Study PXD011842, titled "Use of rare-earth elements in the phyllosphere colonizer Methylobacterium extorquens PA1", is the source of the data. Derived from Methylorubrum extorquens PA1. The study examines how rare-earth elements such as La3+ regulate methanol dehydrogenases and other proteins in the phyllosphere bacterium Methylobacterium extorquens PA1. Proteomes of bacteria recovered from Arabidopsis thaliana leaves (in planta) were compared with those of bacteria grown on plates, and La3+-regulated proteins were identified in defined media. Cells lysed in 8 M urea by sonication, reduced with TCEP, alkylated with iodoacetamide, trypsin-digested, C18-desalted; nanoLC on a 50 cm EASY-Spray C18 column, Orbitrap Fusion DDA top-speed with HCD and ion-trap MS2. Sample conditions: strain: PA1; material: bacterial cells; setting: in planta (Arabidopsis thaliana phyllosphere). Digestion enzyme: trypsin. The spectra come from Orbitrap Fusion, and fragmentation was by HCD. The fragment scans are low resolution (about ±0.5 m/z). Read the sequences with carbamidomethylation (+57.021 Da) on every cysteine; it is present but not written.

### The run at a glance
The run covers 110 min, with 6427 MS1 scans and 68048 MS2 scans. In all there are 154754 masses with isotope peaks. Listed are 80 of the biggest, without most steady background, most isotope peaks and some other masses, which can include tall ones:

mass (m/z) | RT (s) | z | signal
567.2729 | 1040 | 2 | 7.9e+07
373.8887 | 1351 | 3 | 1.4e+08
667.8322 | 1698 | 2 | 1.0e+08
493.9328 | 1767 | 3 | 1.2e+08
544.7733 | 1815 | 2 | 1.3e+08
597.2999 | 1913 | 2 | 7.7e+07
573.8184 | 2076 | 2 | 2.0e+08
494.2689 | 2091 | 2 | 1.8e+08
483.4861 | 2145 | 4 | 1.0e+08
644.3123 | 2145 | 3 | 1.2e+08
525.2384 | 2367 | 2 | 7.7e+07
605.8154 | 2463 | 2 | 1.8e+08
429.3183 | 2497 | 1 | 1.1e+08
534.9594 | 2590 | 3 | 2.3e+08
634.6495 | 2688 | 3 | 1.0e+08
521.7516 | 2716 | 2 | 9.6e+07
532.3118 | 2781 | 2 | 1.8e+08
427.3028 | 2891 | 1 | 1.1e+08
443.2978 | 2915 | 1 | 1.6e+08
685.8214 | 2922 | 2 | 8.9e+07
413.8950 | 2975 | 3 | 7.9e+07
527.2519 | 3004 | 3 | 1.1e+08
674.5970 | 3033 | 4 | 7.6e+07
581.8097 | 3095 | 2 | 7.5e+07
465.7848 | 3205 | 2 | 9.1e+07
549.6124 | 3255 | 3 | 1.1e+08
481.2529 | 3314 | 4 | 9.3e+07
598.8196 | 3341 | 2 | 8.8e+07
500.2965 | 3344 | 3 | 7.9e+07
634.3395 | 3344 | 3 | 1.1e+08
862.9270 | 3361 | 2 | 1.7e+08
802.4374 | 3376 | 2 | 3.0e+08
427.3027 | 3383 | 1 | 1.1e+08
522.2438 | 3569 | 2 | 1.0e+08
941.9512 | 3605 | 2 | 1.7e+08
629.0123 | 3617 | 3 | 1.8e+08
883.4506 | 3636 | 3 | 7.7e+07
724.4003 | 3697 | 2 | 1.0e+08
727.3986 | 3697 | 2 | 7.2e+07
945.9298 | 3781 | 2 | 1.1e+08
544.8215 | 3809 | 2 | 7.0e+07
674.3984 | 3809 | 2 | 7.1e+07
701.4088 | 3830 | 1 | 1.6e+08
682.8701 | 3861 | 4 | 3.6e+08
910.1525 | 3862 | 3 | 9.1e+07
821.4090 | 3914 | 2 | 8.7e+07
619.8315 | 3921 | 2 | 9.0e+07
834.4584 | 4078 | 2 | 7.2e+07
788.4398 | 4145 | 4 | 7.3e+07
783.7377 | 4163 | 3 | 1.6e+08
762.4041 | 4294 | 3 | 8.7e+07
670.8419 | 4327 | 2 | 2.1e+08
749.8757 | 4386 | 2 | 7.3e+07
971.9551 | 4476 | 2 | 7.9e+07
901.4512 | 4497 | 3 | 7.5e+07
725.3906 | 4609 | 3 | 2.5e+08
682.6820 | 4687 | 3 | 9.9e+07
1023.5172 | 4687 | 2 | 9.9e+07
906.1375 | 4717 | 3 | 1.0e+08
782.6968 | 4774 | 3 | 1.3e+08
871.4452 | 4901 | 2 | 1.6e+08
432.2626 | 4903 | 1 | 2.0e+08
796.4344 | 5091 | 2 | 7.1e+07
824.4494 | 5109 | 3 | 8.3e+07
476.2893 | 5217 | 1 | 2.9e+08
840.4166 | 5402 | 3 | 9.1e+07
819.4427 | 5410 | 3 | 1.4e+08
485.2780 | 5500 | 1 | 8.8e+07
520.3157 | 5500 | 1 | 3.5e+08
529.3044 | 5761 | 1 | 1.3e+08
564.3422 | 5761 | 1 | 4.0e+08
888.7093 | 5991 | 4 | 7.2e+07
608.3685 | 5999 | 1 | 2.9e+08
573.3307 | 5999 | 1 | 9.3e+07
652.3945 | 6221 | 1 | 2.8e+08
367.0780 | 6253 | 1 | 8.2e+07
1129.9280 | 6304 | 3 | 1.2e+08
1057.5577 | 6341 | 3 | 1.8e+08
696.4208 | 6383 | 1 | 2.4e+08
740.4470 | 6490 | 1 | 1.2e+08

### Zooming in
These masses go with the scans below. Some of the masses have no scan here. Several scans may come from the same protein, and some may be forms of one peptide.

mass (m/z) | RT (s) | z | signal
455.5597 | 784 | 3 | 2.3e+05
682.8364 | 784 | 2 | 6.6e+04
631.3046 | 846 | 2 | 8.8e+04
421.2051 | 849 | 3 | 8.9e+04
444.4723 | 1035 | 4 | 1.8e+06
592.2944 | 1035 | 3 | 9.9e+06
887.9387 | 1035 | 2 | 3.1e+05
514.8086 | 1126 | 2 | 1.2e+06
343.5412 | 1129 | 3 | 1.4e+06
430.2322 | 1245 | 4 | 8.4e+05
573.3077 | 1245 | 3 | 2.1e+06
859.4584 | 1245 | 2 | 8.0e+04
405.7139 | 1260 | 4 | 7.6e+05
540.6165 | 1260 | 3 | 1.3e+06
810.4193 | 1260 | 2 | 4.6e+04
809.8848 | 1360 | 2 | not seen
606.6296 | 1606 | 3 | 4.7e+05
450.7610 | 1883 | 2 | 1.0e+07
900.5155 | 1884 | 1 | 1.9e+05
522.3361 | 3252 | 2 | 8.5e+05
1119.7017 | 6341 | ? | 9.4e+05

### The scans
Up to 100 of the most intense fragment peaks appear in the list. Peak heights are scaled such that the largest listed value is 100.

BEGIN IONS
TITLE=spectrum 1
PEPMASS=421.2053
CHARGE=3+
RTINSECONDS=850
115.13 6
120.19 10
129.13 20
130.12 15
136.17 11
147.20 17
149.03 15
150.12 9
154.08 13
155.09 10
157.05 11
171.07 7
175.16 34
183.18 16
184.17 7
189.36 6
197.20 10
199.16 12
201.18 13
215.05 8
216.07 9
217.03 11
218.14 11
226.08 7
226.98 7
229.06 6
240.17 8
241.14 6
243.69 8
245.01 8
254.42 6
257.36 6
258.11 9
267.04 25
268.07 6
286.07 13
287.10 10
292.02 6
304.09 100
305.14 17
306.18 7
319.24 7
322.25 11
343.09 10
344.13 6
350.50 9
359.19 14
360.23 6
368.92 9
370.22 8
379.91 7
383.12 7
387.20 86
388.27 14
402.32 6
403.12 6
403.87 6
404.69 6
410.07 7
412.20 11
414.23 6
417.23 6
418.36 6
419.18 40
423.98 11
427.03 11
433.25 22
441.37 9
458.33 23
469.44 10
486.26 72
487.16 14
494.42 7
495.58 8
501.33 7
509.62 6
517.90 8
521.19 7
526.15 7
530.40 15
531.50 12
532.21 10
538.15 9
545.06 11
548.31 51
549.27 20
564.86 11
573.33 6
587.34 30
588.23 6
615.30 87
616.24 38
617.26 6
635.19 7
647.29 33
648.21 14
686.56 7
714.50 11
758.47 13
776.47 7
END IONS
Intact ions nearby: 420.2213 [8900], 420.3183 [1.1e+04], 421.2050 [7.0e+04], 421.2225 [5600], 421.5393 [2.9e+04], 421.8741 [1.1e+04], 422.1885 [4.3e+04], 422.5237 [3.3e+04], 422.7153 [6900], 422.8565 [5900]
Assignments:
175.16,y1
304.09,y2
419.18,y3
548.31,y4
647.29,y5
776.47,y6
258.11,b2
387.20,b3
486.26,b4
615.30,b5
240.17,b2-H2O
129.13,a1
359.19,a3
388.27,b3 isotope
487.16,b4 isotope
549.27,y4 isotope
616.24,b5 isotope
648.21,y5 isotope
Sequence: RTEVEVEDER [99%]
From: DUF2382 domain-containing protein (BK022_02680, A0A1S1P4M4, Methylorubrum extorquens)

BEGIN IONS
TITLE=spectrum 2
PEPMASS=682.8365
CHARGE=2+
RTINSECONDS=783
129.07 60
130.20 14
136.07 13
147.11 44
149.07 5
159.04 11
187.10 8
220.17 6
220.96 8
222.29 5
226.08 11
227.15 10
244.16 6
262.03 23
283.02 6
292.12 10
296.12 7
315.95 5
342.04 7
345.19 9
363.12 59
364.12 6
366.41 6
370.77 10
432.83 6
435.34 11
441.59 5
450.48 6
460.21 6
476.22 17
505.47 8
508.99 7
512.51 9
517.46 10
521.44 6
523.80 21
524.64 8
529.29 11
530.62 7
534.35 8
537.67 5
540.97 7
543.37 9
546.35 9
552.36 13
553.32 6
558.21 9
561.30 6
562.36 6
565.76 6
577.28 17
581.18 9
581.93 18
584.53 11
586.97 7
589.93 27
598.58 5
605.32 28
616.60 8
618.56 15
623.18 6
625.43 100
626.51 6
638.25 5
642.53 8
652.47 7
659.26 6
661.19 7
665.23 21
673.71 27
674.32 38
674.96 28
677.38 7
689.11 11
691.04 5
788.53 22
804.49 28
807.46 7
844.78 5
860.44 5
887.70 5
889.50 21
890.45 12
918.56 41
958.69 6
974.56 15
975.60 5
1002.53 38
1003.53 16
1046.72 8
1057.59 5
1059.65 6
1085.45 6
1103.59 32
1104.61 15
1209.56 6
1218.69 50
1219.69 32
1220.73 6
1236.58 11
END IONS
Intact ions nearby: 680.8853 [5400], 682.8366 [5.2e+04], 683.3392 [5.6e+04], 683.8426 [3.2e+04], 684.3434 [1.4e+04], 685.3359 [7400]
Assignments:
147.11,y1
262.03,y2
363.12,y3
476.22,y4
577.28,y5
807.46,y7
546.35,y9²⁺
589.93,y10²⁺
625.43,y11²⁺
187.10,b2
558.21,b5
659.26,b6
788.53,b7
889.50,b8
1002.53,b9
1103.59,b10
552.36,b10²⁺
1218.69,b11
129.07,y1-H2O
244.16,y2-H2O
1085.45,b10-H2O
159.04,a2
674.32,p-H2O²⁺
364.12,y3 isotope
890.45,b8 isotope
1003.53,b9 isotope
1104.61,b10 isotope
1219.69,b11 isotope
Sequence: DASQRTETITDK [99%]
From: DUF2382 domain-containing protein (BK022_02680, A0A1S1P4M4, Methylorubrum extorquens)

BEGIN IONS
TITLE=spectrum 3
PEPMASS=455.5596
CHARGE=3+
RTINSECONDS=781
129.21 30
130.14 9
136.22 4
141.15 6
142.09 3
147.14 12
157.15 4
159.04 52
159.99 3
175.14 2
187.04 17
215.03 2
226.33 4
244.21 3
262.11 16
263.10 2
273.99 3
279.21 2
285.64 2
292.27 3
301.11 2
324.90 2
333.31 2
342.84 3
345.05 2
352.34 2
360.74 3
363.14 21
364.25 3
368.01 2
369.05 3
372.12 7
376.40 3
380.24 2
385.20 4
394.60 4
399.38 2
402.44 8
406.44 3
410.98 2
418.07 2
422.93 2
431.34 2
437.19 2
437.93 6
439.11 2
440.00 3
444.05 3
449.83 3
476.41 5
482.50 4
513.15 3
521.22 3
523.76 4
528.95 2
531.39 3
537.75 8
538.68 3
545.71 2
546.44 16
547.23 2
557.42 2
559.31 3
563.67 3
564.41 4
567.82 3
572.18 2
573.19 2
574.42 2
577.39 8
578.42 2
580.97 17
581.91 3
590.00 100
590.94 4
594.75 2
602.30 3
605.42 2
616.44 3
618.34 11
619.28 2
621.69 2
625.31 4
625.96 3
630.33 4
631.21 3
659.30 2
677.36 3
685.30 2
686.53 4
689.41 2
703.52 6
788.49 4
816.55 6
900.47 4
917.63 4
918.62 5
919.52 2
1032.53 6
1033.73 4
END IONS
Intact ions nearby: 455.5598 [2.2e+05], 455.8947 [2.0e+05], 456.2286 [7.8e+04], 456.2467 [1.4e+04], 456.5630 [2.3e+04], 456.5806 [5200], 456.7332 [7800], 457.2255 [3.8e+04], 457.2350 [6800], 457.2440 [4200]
Same neutral mass as scan 2, in a different charge state and at about the same time. Recurring here: scan 2's b7, y1, y2, y3, y4, y5, y9²⁺ and y10²⁺.
Assignments:
147.14,y1
262.11,y2
363.14,y3
476.41,y4
577.39,y5
546.44,y9²⁺
590.00,y10²⁺
187.04,b2
402.44,b4
659.30,b6
788.49,b7
129.21,y1-H2O
580.97,y10-H2O²⁺
159.04,a2
364.25,y3 isotope
578.42,y5 isotope
Sequence: DASQRTETITDK [99%]
From: DUF2382 domain-containing protein (BK022_02680, A0A1S1P4M4, Methylorubrum extorquens)

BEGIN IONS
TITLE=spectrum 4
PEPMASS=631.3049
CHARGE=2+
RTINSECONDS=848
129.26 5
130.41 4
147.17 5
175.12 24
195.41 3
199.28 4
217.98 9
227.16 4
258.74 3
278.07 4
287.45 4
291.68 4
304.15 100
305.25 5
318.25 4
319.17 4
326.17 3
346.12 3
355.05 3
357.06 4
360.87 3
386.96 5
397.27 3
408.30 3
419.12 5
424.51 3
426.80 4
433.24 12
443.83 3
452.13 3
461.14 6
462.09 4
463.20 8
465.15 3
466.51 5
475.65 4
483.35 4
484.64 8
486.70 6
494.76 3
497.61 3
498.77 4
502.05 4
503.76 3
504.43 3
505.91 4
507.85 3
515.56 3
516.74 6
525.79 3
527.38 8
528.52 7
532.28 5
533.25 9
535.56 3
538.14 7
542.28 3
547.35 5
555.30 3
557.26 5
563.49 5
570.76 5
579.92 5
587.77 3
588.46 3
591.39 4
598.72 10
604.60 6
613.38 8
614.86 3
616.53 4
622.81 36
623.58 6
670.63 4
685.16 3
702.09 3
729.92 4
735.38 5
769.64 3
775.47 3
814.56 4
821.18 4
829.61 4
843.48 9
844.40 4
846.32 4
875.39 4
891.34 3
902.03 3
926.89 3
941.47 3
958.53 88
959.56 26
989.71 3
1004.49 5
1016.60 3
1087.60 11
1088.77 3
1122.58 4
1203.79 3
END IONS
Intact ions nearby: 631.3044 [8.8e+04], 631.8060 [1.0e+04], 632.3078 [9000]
Same neutral mass as scan 1, in a different charge state and at about the same time. Shared peaks include that scan's y1, y2 and y3.
Assignments:
175.12,y1
304.15,y2
419.12,y3
875.39,y7
1004.49,y8
843.48,b7
958.53,b8
1087.60,b9
941.47,b8-NH3
844.40,b7 isotope
959.56,b8 isotope
1088.77,b9 isotope
Sequence: RTEVEVEDER [99%]
From: DUF2382 domain-containing protein (BK022_02680, A0A1S1P4M4, Methylorubrum extorquens)

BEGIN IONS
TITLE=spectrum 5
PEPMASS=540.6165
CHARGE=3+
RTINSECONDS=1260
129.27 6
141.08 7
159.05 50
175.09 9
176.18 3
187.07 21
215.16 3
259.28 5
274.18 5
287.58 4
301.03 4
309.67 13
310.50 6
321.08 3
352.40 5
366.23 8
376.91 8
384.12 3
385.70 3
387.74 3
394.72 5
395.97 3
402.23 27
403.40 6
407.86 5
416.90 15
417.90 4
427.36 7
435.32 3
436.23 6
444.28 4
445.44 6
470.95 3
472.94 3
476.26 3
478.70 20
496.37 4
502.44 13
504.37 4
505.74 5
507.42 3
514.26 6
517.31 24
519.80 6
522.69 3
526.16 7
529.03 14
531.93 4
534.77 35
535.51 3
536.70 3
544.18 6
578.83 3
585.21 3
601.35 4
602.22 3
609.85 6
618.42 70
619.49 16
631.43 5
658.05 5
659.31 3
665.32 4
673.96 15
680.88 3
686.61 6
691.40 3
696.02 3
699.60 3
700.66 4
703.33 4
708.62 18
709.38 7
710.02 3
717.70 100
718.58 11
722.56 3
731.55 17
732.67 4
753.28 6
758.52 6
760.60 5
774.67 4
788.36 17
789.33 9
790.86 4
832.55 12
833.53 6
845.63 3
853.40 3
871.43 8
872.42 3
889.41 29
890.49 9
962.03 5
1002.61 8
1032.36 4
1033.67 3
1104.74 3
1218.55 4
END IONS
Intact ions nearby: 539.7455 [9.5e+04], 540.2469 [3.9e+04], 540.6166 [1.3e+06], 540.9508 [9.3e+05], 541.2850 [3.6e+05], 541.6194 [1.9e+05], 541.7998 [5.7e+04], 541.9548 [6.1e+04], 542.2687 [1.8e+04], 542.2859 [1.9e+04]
Against scan 2, the neutral mass is about 255.17 Da heavier. Shared peaks include scan 2's b2, b6, b7, b8 and b9. Shifted by that mass, divided by the ion's charge: that scan's y2 to 517.31 (y4 here), y3 to 618.42 (y5 here), y4 to 731.55 (y6 here), y5 to 832.55 (y7 here), y10²⁺ to 717.70 (y12²⁺ here).
Assignments:
175.09,y1
517.31,y4
618.42,y5
309.67,y5²⁺
731.55,y6
832.55,y7
416.90,y7²⁺
531.93,y9²⁺
717.70,y12²⁺
478.70,y12³⁺
187.07,b2
659.31,b6
788.36,b7
889.41,b8
1002.61,b9
708.62,y12-H2O²⁺
871.43,b8-H2O
159.05,a2
402.23,y3 or b4
673.96,b12²⁺ or y11²⁺
534.77,p-H2O³⁺
619.49,y5 isotope
732.67,y6 isotope
789.33,b7 isotope
833.53,y7 isotope
872.42,b8-H2O isotope
890.49,b8 isotope
Sequence: DASQRTETITDKVR [99%]
From: DUF2382 domain-containing protein (BK022_02680, A0A1S1P4M4, Methylorubrum extorquens)

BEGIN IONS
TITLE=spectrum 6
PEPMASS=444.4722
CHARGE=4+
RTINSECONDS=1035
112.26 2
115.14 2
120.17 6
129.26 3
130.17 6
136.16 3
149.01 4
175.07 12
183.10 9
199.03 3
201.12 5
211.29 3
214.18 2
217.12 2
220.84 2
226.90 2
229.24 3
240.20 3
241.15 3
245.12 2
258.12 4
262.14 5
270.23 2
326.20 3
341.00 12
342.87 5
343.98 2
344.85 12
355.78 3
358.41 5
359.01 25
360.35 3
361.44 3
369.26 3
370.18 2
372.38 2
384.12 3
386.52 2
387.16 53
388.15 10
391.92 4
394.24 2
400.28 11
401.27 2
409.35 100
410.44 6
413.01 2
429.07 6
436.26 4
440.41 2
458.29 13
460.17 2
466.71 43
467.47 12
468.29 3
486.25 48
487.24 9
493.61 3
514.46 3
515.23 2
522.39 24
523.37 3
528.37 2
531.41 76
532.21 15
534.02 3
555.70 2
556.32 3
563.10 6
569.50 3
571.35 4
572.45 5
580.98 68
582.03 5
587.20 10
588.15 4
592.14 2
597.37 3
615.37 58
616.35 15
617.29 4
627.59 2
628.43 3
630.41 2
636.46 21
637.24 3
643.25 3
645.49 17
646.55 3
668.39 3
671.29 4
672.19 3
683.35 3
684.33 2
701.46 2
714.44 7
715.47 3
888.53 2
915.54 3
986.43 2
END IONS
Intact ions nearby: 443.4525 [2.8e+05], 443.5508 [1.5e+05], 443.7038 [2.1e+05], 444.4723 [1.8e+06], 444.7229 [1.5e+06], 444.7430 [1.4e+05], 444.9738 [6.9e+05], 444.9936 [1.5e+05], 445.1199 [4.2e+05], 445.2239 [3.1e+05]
Against scan 1, the neutral mass is about 513.27 Da heavier. Shared peaks include that scan's b2, b3, b4, b5 and y1.
Assignments:
175.07,y1
262.14,y2
344.85,y6²⁺
409.35,y7²⁺
466.71,y8²⁺
531.41,y9²⁺
580.98,y10²⁺
645.49,y11²⁺
258.12,b2
387.16,b3
486.25,b4
615.37,b5
714.44,b6
245.12,y2-NH3
400.28,y7-H2O²⁺
522.39,y9-H2O²⁺
636.46,y11-H2O²⁺
241.15,b2-NH3
587.20,a5
388.15,b3 isotope
487.24,b4 isotope
616.35,b5 isotope
715.47,b6 isotope
Sequence: RTEVEVEDERGNVSR [99%]
From: DUF2382 domain-containing protein (BK022_02680, A0A1S1P4M4, Methylorubrum extorquens)

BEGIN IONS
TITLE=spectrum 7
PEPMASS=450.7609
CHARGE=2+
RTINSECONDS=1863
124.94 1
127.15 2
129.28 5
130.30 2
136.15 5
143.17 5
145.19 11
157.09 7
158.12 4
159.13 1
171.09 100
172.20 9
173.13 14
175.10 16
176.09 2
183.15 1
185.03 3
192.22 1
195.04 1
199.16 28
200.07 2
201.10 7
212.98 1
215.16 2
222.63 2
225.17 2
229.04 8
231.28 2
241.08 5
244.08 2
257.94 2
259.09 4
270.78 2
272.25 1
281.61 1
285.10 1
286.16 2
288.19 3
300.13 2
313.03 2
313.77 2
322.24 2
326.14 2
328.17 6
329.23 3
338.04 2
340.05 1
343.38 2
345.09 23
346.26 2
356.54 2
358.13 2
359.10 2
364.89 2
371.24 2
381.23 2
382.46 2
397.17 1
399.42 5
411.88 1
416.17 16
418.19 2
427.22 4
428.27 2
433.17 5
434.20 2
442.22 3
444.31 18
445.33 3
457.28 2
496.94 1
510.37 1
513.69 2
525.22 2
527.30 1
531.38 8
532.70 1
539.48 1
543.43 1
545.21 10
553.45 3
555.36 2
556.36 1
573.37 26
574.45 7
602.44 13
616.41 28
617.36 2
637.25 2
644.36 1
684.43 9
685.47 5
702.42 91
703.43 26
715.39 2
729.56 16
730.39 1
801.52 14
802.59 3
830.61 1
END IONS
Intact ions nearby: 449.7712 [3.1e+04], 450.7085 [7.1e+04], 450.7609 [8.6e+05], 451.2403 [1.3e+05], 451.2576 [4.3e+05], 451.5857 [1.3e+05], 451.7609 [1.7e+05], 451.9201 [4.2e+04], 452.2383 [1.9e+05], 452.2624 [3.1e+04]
Assignments:
175.10,y1
288.19,y2
345.09,y3
444.31,y4
573.37,y5
702.42,y6
801.52,y7
199.16,b2
457.28,b4
157.09,y1-H2O
427.22,y4-NH3
555.36,y5-H2O
684.43,y6-H2O
171.09,a2
300.13,a3
445.33,y4 isotope
574.45,y5 isotope
685.47,y6-H2O isotope
703.43,y6 isotope
802.59,y7 isotope
Sequence: VVEEVGIR [99%]
From: DUF2382 domain-containing protein (BK022_02680, A0A1S1P4M4, Methylorubrum extorquens)

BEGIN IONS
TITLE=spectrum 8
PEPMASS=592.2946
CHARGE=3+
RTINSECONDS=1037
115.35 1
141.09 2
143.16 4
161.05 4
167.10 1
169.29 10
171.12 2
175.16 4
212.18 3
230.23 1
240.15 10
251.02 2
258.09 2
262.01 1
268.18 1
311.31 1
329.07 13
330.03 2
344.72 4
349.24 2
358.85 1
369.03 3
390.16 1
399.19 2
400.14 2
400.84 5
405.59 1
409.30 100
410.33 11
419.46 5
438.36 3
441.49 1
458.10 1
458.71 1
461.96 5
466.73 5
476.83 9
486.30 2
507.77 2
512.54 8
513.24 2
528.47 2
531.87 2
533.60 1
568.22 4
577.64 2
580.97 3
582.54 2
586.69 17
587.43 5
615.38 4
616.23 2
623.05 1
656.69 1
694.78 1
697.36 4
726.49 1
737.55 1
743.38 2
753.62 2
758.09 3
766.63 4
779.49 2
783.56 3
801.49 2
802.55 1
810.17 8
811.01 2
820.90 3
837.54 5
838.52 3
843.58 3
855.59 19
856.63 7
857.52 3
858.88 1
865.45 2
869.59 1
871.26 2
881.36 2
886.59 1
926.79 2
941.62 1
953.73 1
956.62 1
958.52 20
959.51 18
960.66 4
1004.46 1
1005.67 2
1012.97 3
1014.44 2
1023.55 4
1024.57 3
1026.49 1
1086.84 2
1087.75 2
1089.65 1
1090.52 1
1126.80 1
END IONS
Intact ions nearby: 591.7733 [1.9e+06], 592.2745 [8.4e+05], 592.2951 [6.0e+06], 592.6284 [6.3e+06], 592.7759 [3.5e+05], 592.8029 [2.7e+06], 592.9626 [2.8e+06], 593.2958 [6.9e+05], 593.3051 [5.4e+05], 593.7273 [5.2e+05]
The same neutral mass as scan 6, at another charge and at about the same time. Recurring here: scan 6's b5, y1, y6²⁺, y7²⁺, y8²⁺ and y10²⁺.
Assignments:
175.16,y1
344.72,y6²⁺
409.30,y7²⁺
466.73,y8²⁺
580.97,y10²⁺
810.17,y14²⁺
615.38,b5
843.58,b7
958.52,b8
240.15,b2-H2O
697.36,b6-NH3
586.69,p-H2O³⁺
Sequence: RTEVEVEDERGNVSR [99%]
From: DUF2382 domain-containing protein (BK022_02680, A0A1S1P4M4, Methylorubrum extorquens)

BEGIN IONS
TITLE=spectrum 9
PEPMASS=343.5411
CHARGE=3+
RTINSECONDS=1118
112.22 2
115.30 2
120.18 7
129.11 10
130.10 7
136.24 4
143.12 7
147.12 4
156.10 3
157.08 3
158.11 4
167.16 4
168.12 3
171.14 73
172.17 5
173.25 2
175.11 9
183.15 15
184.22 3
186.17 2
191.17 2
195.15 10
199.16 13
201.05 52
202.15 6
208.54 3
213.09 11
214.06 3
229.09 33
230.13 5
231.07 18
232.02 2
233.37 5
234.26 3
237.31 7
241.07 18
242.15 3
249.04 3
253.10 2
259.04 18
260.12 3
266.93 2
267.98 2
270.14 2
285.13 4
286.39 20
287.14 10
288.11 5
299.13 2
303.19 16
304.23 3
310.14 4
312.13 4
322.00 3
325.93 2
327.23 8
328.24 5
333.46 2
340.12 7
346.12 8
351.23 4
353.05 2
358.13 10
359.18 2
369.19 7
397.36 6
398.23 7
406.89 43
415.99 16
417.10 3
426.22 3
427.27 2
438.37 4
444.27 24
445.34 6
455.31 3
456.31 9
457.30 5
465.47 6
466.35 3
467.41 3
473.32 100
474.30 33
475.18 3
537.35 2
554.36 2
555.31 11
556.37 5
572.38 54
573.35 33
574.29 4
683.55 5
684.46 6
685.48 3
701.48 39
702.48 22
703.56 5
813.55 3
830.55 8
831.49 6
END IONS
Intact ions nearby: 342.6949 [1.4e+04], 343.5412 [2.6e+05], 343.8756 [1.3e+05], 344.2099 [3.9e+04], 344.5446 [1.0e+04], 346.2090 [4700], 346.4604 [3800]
Compared with scan 7, the neutral mass is about 128.09 Da heavier. Recurring here: scan 7's b2. Moved by the same mass: that scan's y1 to 303.19 (y2 here), y3 to 473.32 (y4 here), y4 to 572.38 (y5 here), y5 to 701.48 (y6 here), y6 to 830.55 (y7 here).
Assignments:
147.12,y1
303.19,y2
473.32,y4
572.38,y5
701.48,y6
830.55,y7
415.99,y7²⁺
199.16,b2
229.09,b4²⁺
129.11,y1-H2O
406.89,y7-H2O²⁺
171.14,a2
456.31,y4-NH3 or y8-H2O²⁺
474.30,y4 isotope
702.48,y6 isotope
Sequence: VVEEVGIRK [99%]
From: DUF2382 domain-containing protein (BK022_02680, A0A1S1P4M4, Methylorubrum extorquens)

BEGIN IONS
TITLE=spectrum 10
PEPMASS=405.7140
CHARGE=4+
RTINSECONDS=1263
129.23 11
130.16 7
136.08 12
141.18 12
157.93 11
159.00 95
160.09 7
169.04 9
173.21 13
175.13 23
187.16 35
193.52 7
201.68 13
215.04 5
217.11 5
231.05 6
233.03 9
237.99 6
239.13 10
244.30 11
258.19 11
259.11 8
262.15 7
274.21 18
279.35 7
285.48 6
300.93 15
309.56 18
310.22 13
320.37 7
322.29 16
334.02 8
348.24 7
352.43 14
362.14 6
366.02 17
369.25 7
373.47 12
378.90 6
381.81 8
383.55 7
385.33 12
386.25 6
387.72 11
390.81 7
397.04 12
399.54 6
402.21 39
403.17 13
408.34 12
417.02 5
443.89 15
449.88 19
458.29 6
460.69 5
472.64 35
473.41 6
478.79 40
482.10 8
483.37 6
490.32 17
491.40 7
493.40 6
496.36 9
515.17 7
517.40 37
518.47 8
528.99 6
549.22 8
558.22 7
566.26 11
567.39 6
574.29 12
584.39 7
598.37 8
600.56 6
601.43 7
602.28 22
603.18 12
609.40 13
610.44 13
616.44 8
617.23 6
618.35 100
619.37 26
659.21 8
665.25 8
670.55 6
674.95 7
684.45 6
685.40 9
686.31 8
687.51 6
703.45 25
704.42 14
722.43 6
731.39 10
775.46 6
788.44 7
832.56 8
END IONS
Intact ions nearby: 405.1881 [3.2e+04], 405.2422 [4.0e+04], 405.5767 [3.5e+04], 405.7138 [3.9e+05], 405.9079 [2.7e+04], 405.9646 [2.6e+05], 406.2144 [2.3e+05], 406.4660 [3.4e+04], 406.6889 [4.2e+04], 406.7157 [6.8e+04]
Same neutral mass as scan 5, at another charge and at about the same time. The peaks in common include that scan's b2, b7, y1, y4, y5, y6, y7 and y12³⁺.
Assignments:
175.13,y1
274.21,y2
517.40,y4
618.35,y5
731.39,y6
832.56,y7
478.79,y12³⁺
187.16,b2
402.21,b4
558.22,b5
788.44,b7
385.33,y3-NH3
159.00,a2
201.68,y3²⁺ or b4²⁺
449.88,y11³⁺ or b12³⁺
403.17,b4 isotope
518.47,y4 isotope
619.37,y5 isotope
Sequence: DASQRTETITDKVR [99%]
From: DUF2382 domain-containing protein (BK022_02680, A0A1S1P4M4, Methylorubrum extorquens)

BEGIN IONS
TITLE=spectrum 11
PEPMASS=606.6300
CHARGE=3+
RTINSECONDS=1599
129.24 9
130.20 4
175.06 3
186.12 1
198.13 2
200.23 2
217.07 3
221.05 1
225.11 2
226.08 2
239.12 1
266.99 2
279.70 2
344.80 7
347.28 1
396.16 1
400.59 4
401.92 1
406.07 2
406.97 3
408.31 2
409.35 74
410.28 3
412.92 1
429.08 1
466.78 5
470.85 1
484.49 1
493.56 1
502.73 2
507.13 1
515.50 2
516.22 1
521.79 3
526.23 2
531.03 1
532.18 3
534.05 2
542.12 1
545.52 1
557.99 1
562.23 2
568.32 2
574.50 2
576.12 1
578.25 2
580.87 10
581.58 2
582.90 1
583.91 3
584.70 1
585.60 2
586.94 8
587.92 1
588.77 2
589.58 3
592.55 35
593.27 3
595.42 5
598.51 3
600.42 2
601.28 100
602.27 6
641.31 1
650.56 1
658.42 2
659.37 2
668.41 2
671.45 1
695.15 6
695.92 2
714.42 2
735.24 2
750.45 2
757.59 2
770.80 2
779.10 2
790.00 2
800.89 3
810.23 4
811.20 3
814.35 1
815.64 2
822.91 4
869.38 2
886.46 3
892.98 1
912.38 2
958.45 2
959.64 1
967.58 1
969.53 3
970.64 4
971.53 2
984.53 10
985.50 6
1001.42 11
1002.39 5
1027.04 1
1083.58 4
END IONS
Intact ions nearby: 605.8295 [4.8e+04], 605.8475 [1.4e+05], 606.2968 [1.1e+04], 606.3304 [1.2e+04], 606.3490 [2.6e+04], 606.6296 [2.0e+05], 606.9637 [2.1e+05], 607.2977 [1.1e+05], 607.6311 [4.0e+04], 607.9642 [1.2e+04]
Compared with scan 8, this peptide measures about 43.01 Da heavier. Recurring here: scan 8's y1, y7²⁺, y8²⁺ and y10²⁺. Shifted by that mass: scan 8's b5 to 658.42, b7 to 886.46, b8 to 1001.42.
Assignments:
175.06,y1
532.18,y5
409.35,y7²⁺
466.78,y8²⁺
580.87,y10²⁺
200.23,b1
658.42,b5
886.46,b7
1001.42,b8
779.10,b13²⁺
984.53,b8-NH3
985.50,b8-NH3 isotope
1002.39,b8 isotope
Sequence: [+43.0058]-RTEVEVEDERGNVSR [80%]
From: DUF2382 domain-containing protein (BK022_02680, A0A1S1P4M4, Methylorubrum extorquens), if the peptide is right

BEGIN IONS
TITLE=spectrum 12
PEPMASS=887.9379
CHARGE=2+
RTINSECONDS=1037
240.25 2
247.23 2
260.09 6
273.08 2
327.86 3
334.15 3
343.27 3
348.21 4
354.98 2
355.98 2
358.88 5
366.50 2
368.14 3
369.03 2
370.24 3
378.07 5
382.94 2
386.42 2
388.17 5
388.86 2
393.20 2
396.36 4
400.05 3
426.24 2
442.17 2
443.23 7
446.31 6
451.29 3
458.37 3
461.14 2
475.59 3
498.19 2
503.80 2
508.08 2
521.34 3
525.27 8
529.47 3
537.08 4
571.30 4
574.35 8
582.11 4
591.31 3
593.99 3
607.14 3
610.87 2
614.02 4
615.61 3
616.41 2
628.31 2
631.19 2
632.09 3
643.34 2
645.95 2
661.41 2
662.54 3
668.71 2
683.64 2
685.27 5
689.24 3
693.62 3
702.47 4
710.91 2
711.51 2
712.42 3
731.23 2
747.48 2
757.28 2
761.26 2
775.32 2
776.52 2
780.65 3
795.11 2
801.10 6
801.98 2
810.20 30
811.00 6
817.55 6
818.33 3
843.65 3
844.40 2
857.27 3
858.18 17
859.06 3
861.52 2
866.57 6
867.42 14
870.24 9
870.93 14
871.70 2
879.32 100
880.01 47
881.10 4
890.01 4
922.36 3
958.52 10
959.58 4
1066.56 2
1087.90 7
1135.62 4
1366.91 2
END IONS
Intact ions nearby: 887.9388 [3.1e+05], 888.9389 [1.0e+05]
The same neutral mass as scan 8, in a different charge state and at about the same time. The peaks in common include that scan's b7, b8 and y14²⁺.
Assignments:
817.55,y7
810.20,y14²⁺
843.65,b7
958.52,b8
343.27,y3-H2O
240.25,b2-H2O
370.24,b3-NH3
879.32,p-H2O²⁺
959.58,b8 isotope
Sequence: RTEVEVEDERGNVSR [95%]
From: DUF2382 domain-containing protein (BK022_02680, A0A1S1P4M4, Methylorubrum extorquens)

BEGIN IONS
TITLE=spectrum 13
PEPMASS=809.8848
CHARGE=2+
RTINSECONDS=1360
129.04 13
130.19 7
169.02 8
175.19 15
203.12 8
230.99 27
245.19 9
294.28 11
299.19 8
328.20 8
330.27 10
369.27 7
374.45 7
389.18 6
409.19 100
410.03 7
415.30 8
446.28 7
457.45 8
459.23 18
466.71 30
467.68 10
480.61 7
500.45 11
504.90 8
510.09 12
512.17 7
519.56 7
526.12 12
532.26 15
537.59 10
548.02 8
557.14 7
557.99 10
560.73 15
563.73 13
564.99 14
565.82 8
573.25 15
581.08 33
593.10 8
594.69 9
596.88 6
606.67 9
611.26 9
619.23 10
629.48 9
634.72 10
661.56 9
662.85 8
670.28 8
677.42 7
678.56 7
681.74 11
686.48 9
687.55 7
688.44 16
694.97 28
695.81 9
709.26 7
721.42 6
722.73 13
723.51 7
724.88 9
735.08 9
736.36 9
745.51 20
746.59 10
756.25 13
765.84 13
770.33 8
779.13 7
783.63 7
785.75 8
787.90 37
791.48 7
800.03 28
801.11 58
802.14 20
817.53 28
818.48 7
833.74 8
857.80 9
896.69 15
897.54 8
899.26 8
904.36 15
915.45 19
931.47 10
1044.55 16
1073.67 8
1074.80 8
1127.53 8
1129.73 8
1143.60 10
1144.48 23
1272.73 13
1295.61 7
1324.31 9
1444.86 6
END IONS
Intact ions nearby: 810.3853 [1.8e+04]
Relative to scan 6, this peptide measures about 156.10 Da lighter. The peaks in common include scan 6's y1, y7²⁺, y8²⁺ and y10²⁺. Shifted by that mass: that scan's b3 to 230.99 (b2 here), b4 to 330.27 (b3 here), b5 to 459.23 (b4 here).
Assignments:
175.19,y1
532.26,y5
688.44,y6
817.53,y7
409.19,y7²⁺
466.71,y8²⁺
581.08,y10²⁺
694.97,y12²⁺
230.99,b2
330.27,b3
459.23,b4
931.47,b8
1144.48,b10
1444.86,b13
245.19,y2-NH3
915.45,y8-NH3
1044.55,y9-NH3
1143.60,y10-NH3
1127.53,b10-NH3
203.12,a2
801.11,p-H2O²⁺
818.48,y7 isotope
Sequence: TEVEVEDERGNVSR [99%]
From: DUF2382 domain-containing protein (BK022_02680, A0A1S1P4M4, Methylorubrum extorquens)

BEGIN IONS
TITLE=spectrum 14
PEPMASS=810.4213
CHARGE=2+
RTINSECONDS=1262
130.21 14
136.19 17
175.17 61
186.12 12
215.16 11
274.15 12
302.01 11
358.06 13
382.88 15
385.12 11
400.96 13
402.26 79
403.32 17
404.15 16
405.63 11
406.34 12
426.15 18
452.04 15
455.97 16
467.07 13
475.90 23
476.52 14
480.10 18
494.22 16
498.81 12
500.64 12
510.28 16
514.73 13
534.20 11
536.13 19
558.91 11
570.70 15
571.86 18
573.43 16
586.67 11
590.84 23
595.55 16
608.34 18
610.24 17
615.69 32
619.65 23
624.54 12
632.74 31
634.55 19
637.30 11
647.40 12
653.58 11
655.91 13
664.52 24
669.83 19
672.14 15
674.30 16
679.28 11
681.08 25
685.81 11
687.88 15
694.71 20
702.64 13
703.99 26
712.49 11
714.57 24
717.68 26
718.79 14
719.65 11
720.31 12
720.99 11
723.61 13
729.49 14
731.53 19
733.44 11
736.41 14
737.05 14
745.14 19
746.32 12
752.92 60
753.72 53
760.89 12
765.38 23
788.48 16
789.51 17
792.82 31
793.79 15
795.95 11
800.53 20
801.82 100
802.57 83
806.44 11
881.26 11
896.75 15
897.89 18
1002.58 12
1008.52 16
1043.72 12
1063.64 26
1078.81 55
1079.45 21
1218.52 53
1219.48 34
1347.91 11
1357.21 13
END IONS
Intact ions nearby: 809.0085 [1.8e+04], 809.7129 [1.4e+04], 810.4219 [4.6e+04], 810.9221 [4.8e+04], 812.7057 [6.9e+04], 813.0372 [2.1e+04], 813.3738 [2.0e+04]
The same neutral mass as scan 5, in a different charge state and at about the same time. The peaks in common include that scan's b7, b9, y1 and y6.
Assignments:
175.17,y1
731.53,y6
752.92,y13²⁺
788.48,b7
1002.58,b9
385.12,b4-NH3
274.15,y2 or b3
402.26,y3 or b4
1218.52,y10 or b11
801.82,p-H2O²⁺
Sequence: DASQRTETITDKVR [99%]
From: DUF2382 domain-containing protein (BK022_02680, A0A1S1P4M4, Methylorubrum extorquens)

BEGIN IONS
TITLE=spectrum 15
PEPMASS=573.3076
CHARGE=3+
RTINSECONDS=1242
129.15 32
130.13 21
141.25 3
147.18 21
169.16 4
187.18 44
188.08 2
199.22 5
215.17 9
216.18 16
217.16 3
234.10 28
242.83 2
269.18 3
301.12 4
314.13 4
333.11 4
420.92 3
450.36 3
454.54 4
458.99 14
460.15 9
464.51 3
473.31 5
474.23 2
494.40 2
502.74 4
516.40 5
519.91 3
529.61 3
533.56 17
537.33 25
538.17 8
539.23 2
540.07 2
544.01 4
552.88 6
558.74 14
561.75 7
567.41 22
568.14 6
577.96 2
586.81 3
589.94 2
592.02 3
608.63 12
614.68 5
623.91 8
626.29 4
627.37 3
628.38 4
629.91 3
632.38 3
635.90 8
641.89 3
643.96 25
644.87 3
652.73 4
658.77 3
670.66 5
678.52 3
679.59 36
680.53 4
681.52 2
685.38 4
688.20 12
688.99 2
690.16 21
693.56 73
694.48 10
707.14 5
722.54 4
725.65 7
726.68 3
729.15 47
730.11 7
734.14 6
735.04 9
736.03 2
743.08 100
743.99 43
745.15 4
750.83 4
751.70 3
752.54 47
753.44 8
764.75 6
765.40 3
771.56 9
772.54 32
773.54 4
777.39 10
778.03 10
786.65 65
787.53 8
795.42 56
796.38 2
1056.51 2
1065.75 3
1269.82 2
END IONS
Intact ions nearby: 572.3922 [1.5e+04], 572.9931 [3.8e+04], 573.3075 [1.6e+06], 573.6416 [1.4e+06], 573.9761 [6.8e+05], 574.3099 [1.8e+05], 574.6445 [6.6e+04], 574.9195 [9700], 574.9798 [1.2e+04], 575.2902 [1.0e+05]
Assignments:
147.18,y1
234.10,y2
333.11,y3
632.38,y6
537.33,y9²⁺
688.20,y12²⁺
752.54,y13²⁺
215.17,b2
516.40,b5
608.63,b10²⁺
643.96,b11²⁺
693.56,b12²⁺
743.08,b13²⁺
786.65,b14²⁺
129.15,y1-H2O
216.18,y2-H2O
777.39,b14-H2O²⁺
187.18,a2
458.99,y12³⁺ or y8²⁺
567.41,p-H2O³⁺
Sequence: TIEATERREEAVVSK [99%]
From: DUF2382 domain-containing protein (BK022_02680, A0A1S1P4M4, Methylorubrum extorquens)

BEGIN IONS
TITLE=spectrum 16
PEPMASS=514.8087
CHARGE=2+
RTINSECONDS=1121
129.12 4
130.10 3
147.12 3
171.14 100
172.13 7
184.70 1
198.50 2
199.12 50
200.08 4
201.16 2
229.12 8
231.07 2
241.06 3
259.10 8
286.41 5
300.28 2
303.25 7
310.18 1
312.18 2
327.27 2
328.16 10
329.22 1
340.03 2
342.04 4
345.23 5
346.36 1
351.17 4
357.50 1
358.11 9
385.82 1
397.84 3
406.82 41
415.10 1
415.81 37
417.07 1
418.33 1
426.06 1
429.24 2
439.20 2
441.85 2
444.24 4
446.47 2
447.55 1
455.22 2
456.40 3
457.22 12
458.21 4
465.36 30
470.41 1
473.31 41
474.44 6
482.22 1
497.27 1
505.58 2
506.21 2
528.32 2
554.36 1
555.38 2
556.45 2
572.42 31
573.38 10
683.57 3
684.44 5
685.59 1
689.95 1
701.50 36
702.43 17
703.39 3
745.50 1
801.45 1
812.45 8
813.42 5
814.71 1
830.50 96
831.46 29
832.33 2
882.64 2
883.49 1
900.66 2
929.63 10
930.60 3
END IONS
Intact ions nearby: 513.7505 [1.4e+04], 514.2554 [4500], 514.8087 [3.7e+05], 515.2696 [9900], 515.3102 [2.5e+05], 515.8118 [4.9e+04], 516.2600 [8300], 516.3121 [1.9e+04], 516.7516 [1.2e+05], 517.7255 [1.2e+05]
The same neutral mass as scan 9, at another charge and at about the same time. Recurring here: that scan's b2, y1, y2, y4, y5, y6, y7 and y7²⁺.
Assignments:
147.12,y1
303.25,y2
473.31,y4
572.42,y5
701.50,y6
830.50,y7
415.81,y7²⁺
929.63,y8
465.36,y8²⁺
199.12,b2
328.16,b3
457.22,b4
556.45,b5
882.64,b8
129.12,y1-H2O
684.44,y6-NH3
812.45,y7-H2O
406.82,y7-H2O²⁺
171.14,a2
429.24,a4
458.21,b4 isotope
474.44,y4 isotope
573.38,y5 isotope
685.59,y6-NH3 isotope
702.43,y6 isotope
831.46,y7 isotope
883.49,b8 isotope
930.60,y8 isotope
Sequence: VVEEVGIRK [99%]
From: DUF2382 domain-containing protein (BK022_02680, A0A1S1P4M4, Methylorubrum extorquens)

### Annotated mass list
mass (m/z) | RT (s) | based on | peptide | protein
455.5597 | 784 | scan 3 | DASQRTETITDK | DUF2382 domain-containing protein (A0A1S1P4M4)
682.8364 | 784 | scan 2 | DASQRTETITDK | DUF2382 domain-containing protein (A0A1S1P4M4)
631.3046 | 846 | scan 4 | RTEVEVEDER | DUF2382 domain-containing protein (A0A1S1P4M4)
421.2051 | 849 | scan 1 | RTEVEVEDER | DUF2382 domain-containing protein (A0A1S1P4M4)
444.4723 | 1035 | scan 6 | RTEVEVEDERGNVSR | DUF2382 domain-containing protein (A0A1S1P4M4)
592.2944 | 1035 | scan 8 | RTEVEVEDERGNVSR | DUF2382 domain-containing protein (A0A1S1P4M4)
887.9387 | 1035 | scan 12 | RTEVEVEDERGNVSR | DUF2382 domain-containing protein (A0A1S1P4M4)
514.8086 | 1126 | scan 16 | VVEEVGIRK | DUF2382 domain-containing protein (A0A1S1P4M4)
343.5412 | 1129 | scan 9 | VVEEVGIRK | DUF2382 domain-containing protein (A0A1S1P4M4)
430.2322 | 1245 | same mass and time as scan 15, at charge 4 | TIEATERREEAVVSK | DUF2382 domain-containing protein (A0A1S1P4M4)
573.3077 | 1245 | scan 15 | TIEATERREEAVVSK | DUF2382 domain-containing protein (A0A1S1P4M4)
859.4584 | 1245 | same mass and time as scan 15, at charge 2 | TIEATERREEAVVSK | DUF2382 domain-containing protein (A0A1S1P4M4)
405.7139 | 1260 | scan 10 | DASQRTETITDKVR | DUF2382 domain-containing protein (A0A1S1P4M4)
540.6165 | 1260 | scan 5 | DASQRTETITDKVR | DUF2382 domain-containing protein (A0A1S1P4M4)
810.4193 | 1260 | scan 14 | DASQRTETITDKVR | DUF2382 domain-containing protein (A0A1S1P4M4)
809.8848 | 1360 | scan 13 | TEVEVEDERGNVSR | DUF2382 domain-containing protein (A0A1S1P4M4)
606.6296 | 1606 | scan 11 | [+43.0058]-RTEVEVEDERGNVSR (uncertain) | DUF2382 domain-containing protein (A0A1S1P4M4), if the peptide is right
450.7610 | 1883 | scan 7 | VVEEVGIR | DUF2382 domain-containing protein (A0A1S1P4M4)
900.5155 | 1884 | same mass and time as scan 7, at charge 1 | VVEEVGIR | DUF2382 domain-containing protein (A0A1S1P4M4)
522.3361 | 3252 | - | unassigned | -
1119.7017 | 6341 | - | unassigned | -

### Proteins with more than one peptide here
- Scans 1, 2, 3, 4, 5, 6, 7, 8, 9, 10, 12, 13, 14, 15 and 16: 8 peptides of DUF2382 domain-containing protein (BK022_02680, A0A1S1P4M4, Methylorubrum extorquens). These scans cover residues 230-244 and 248-285 of its 294 residues. Scan 11 may belong here too.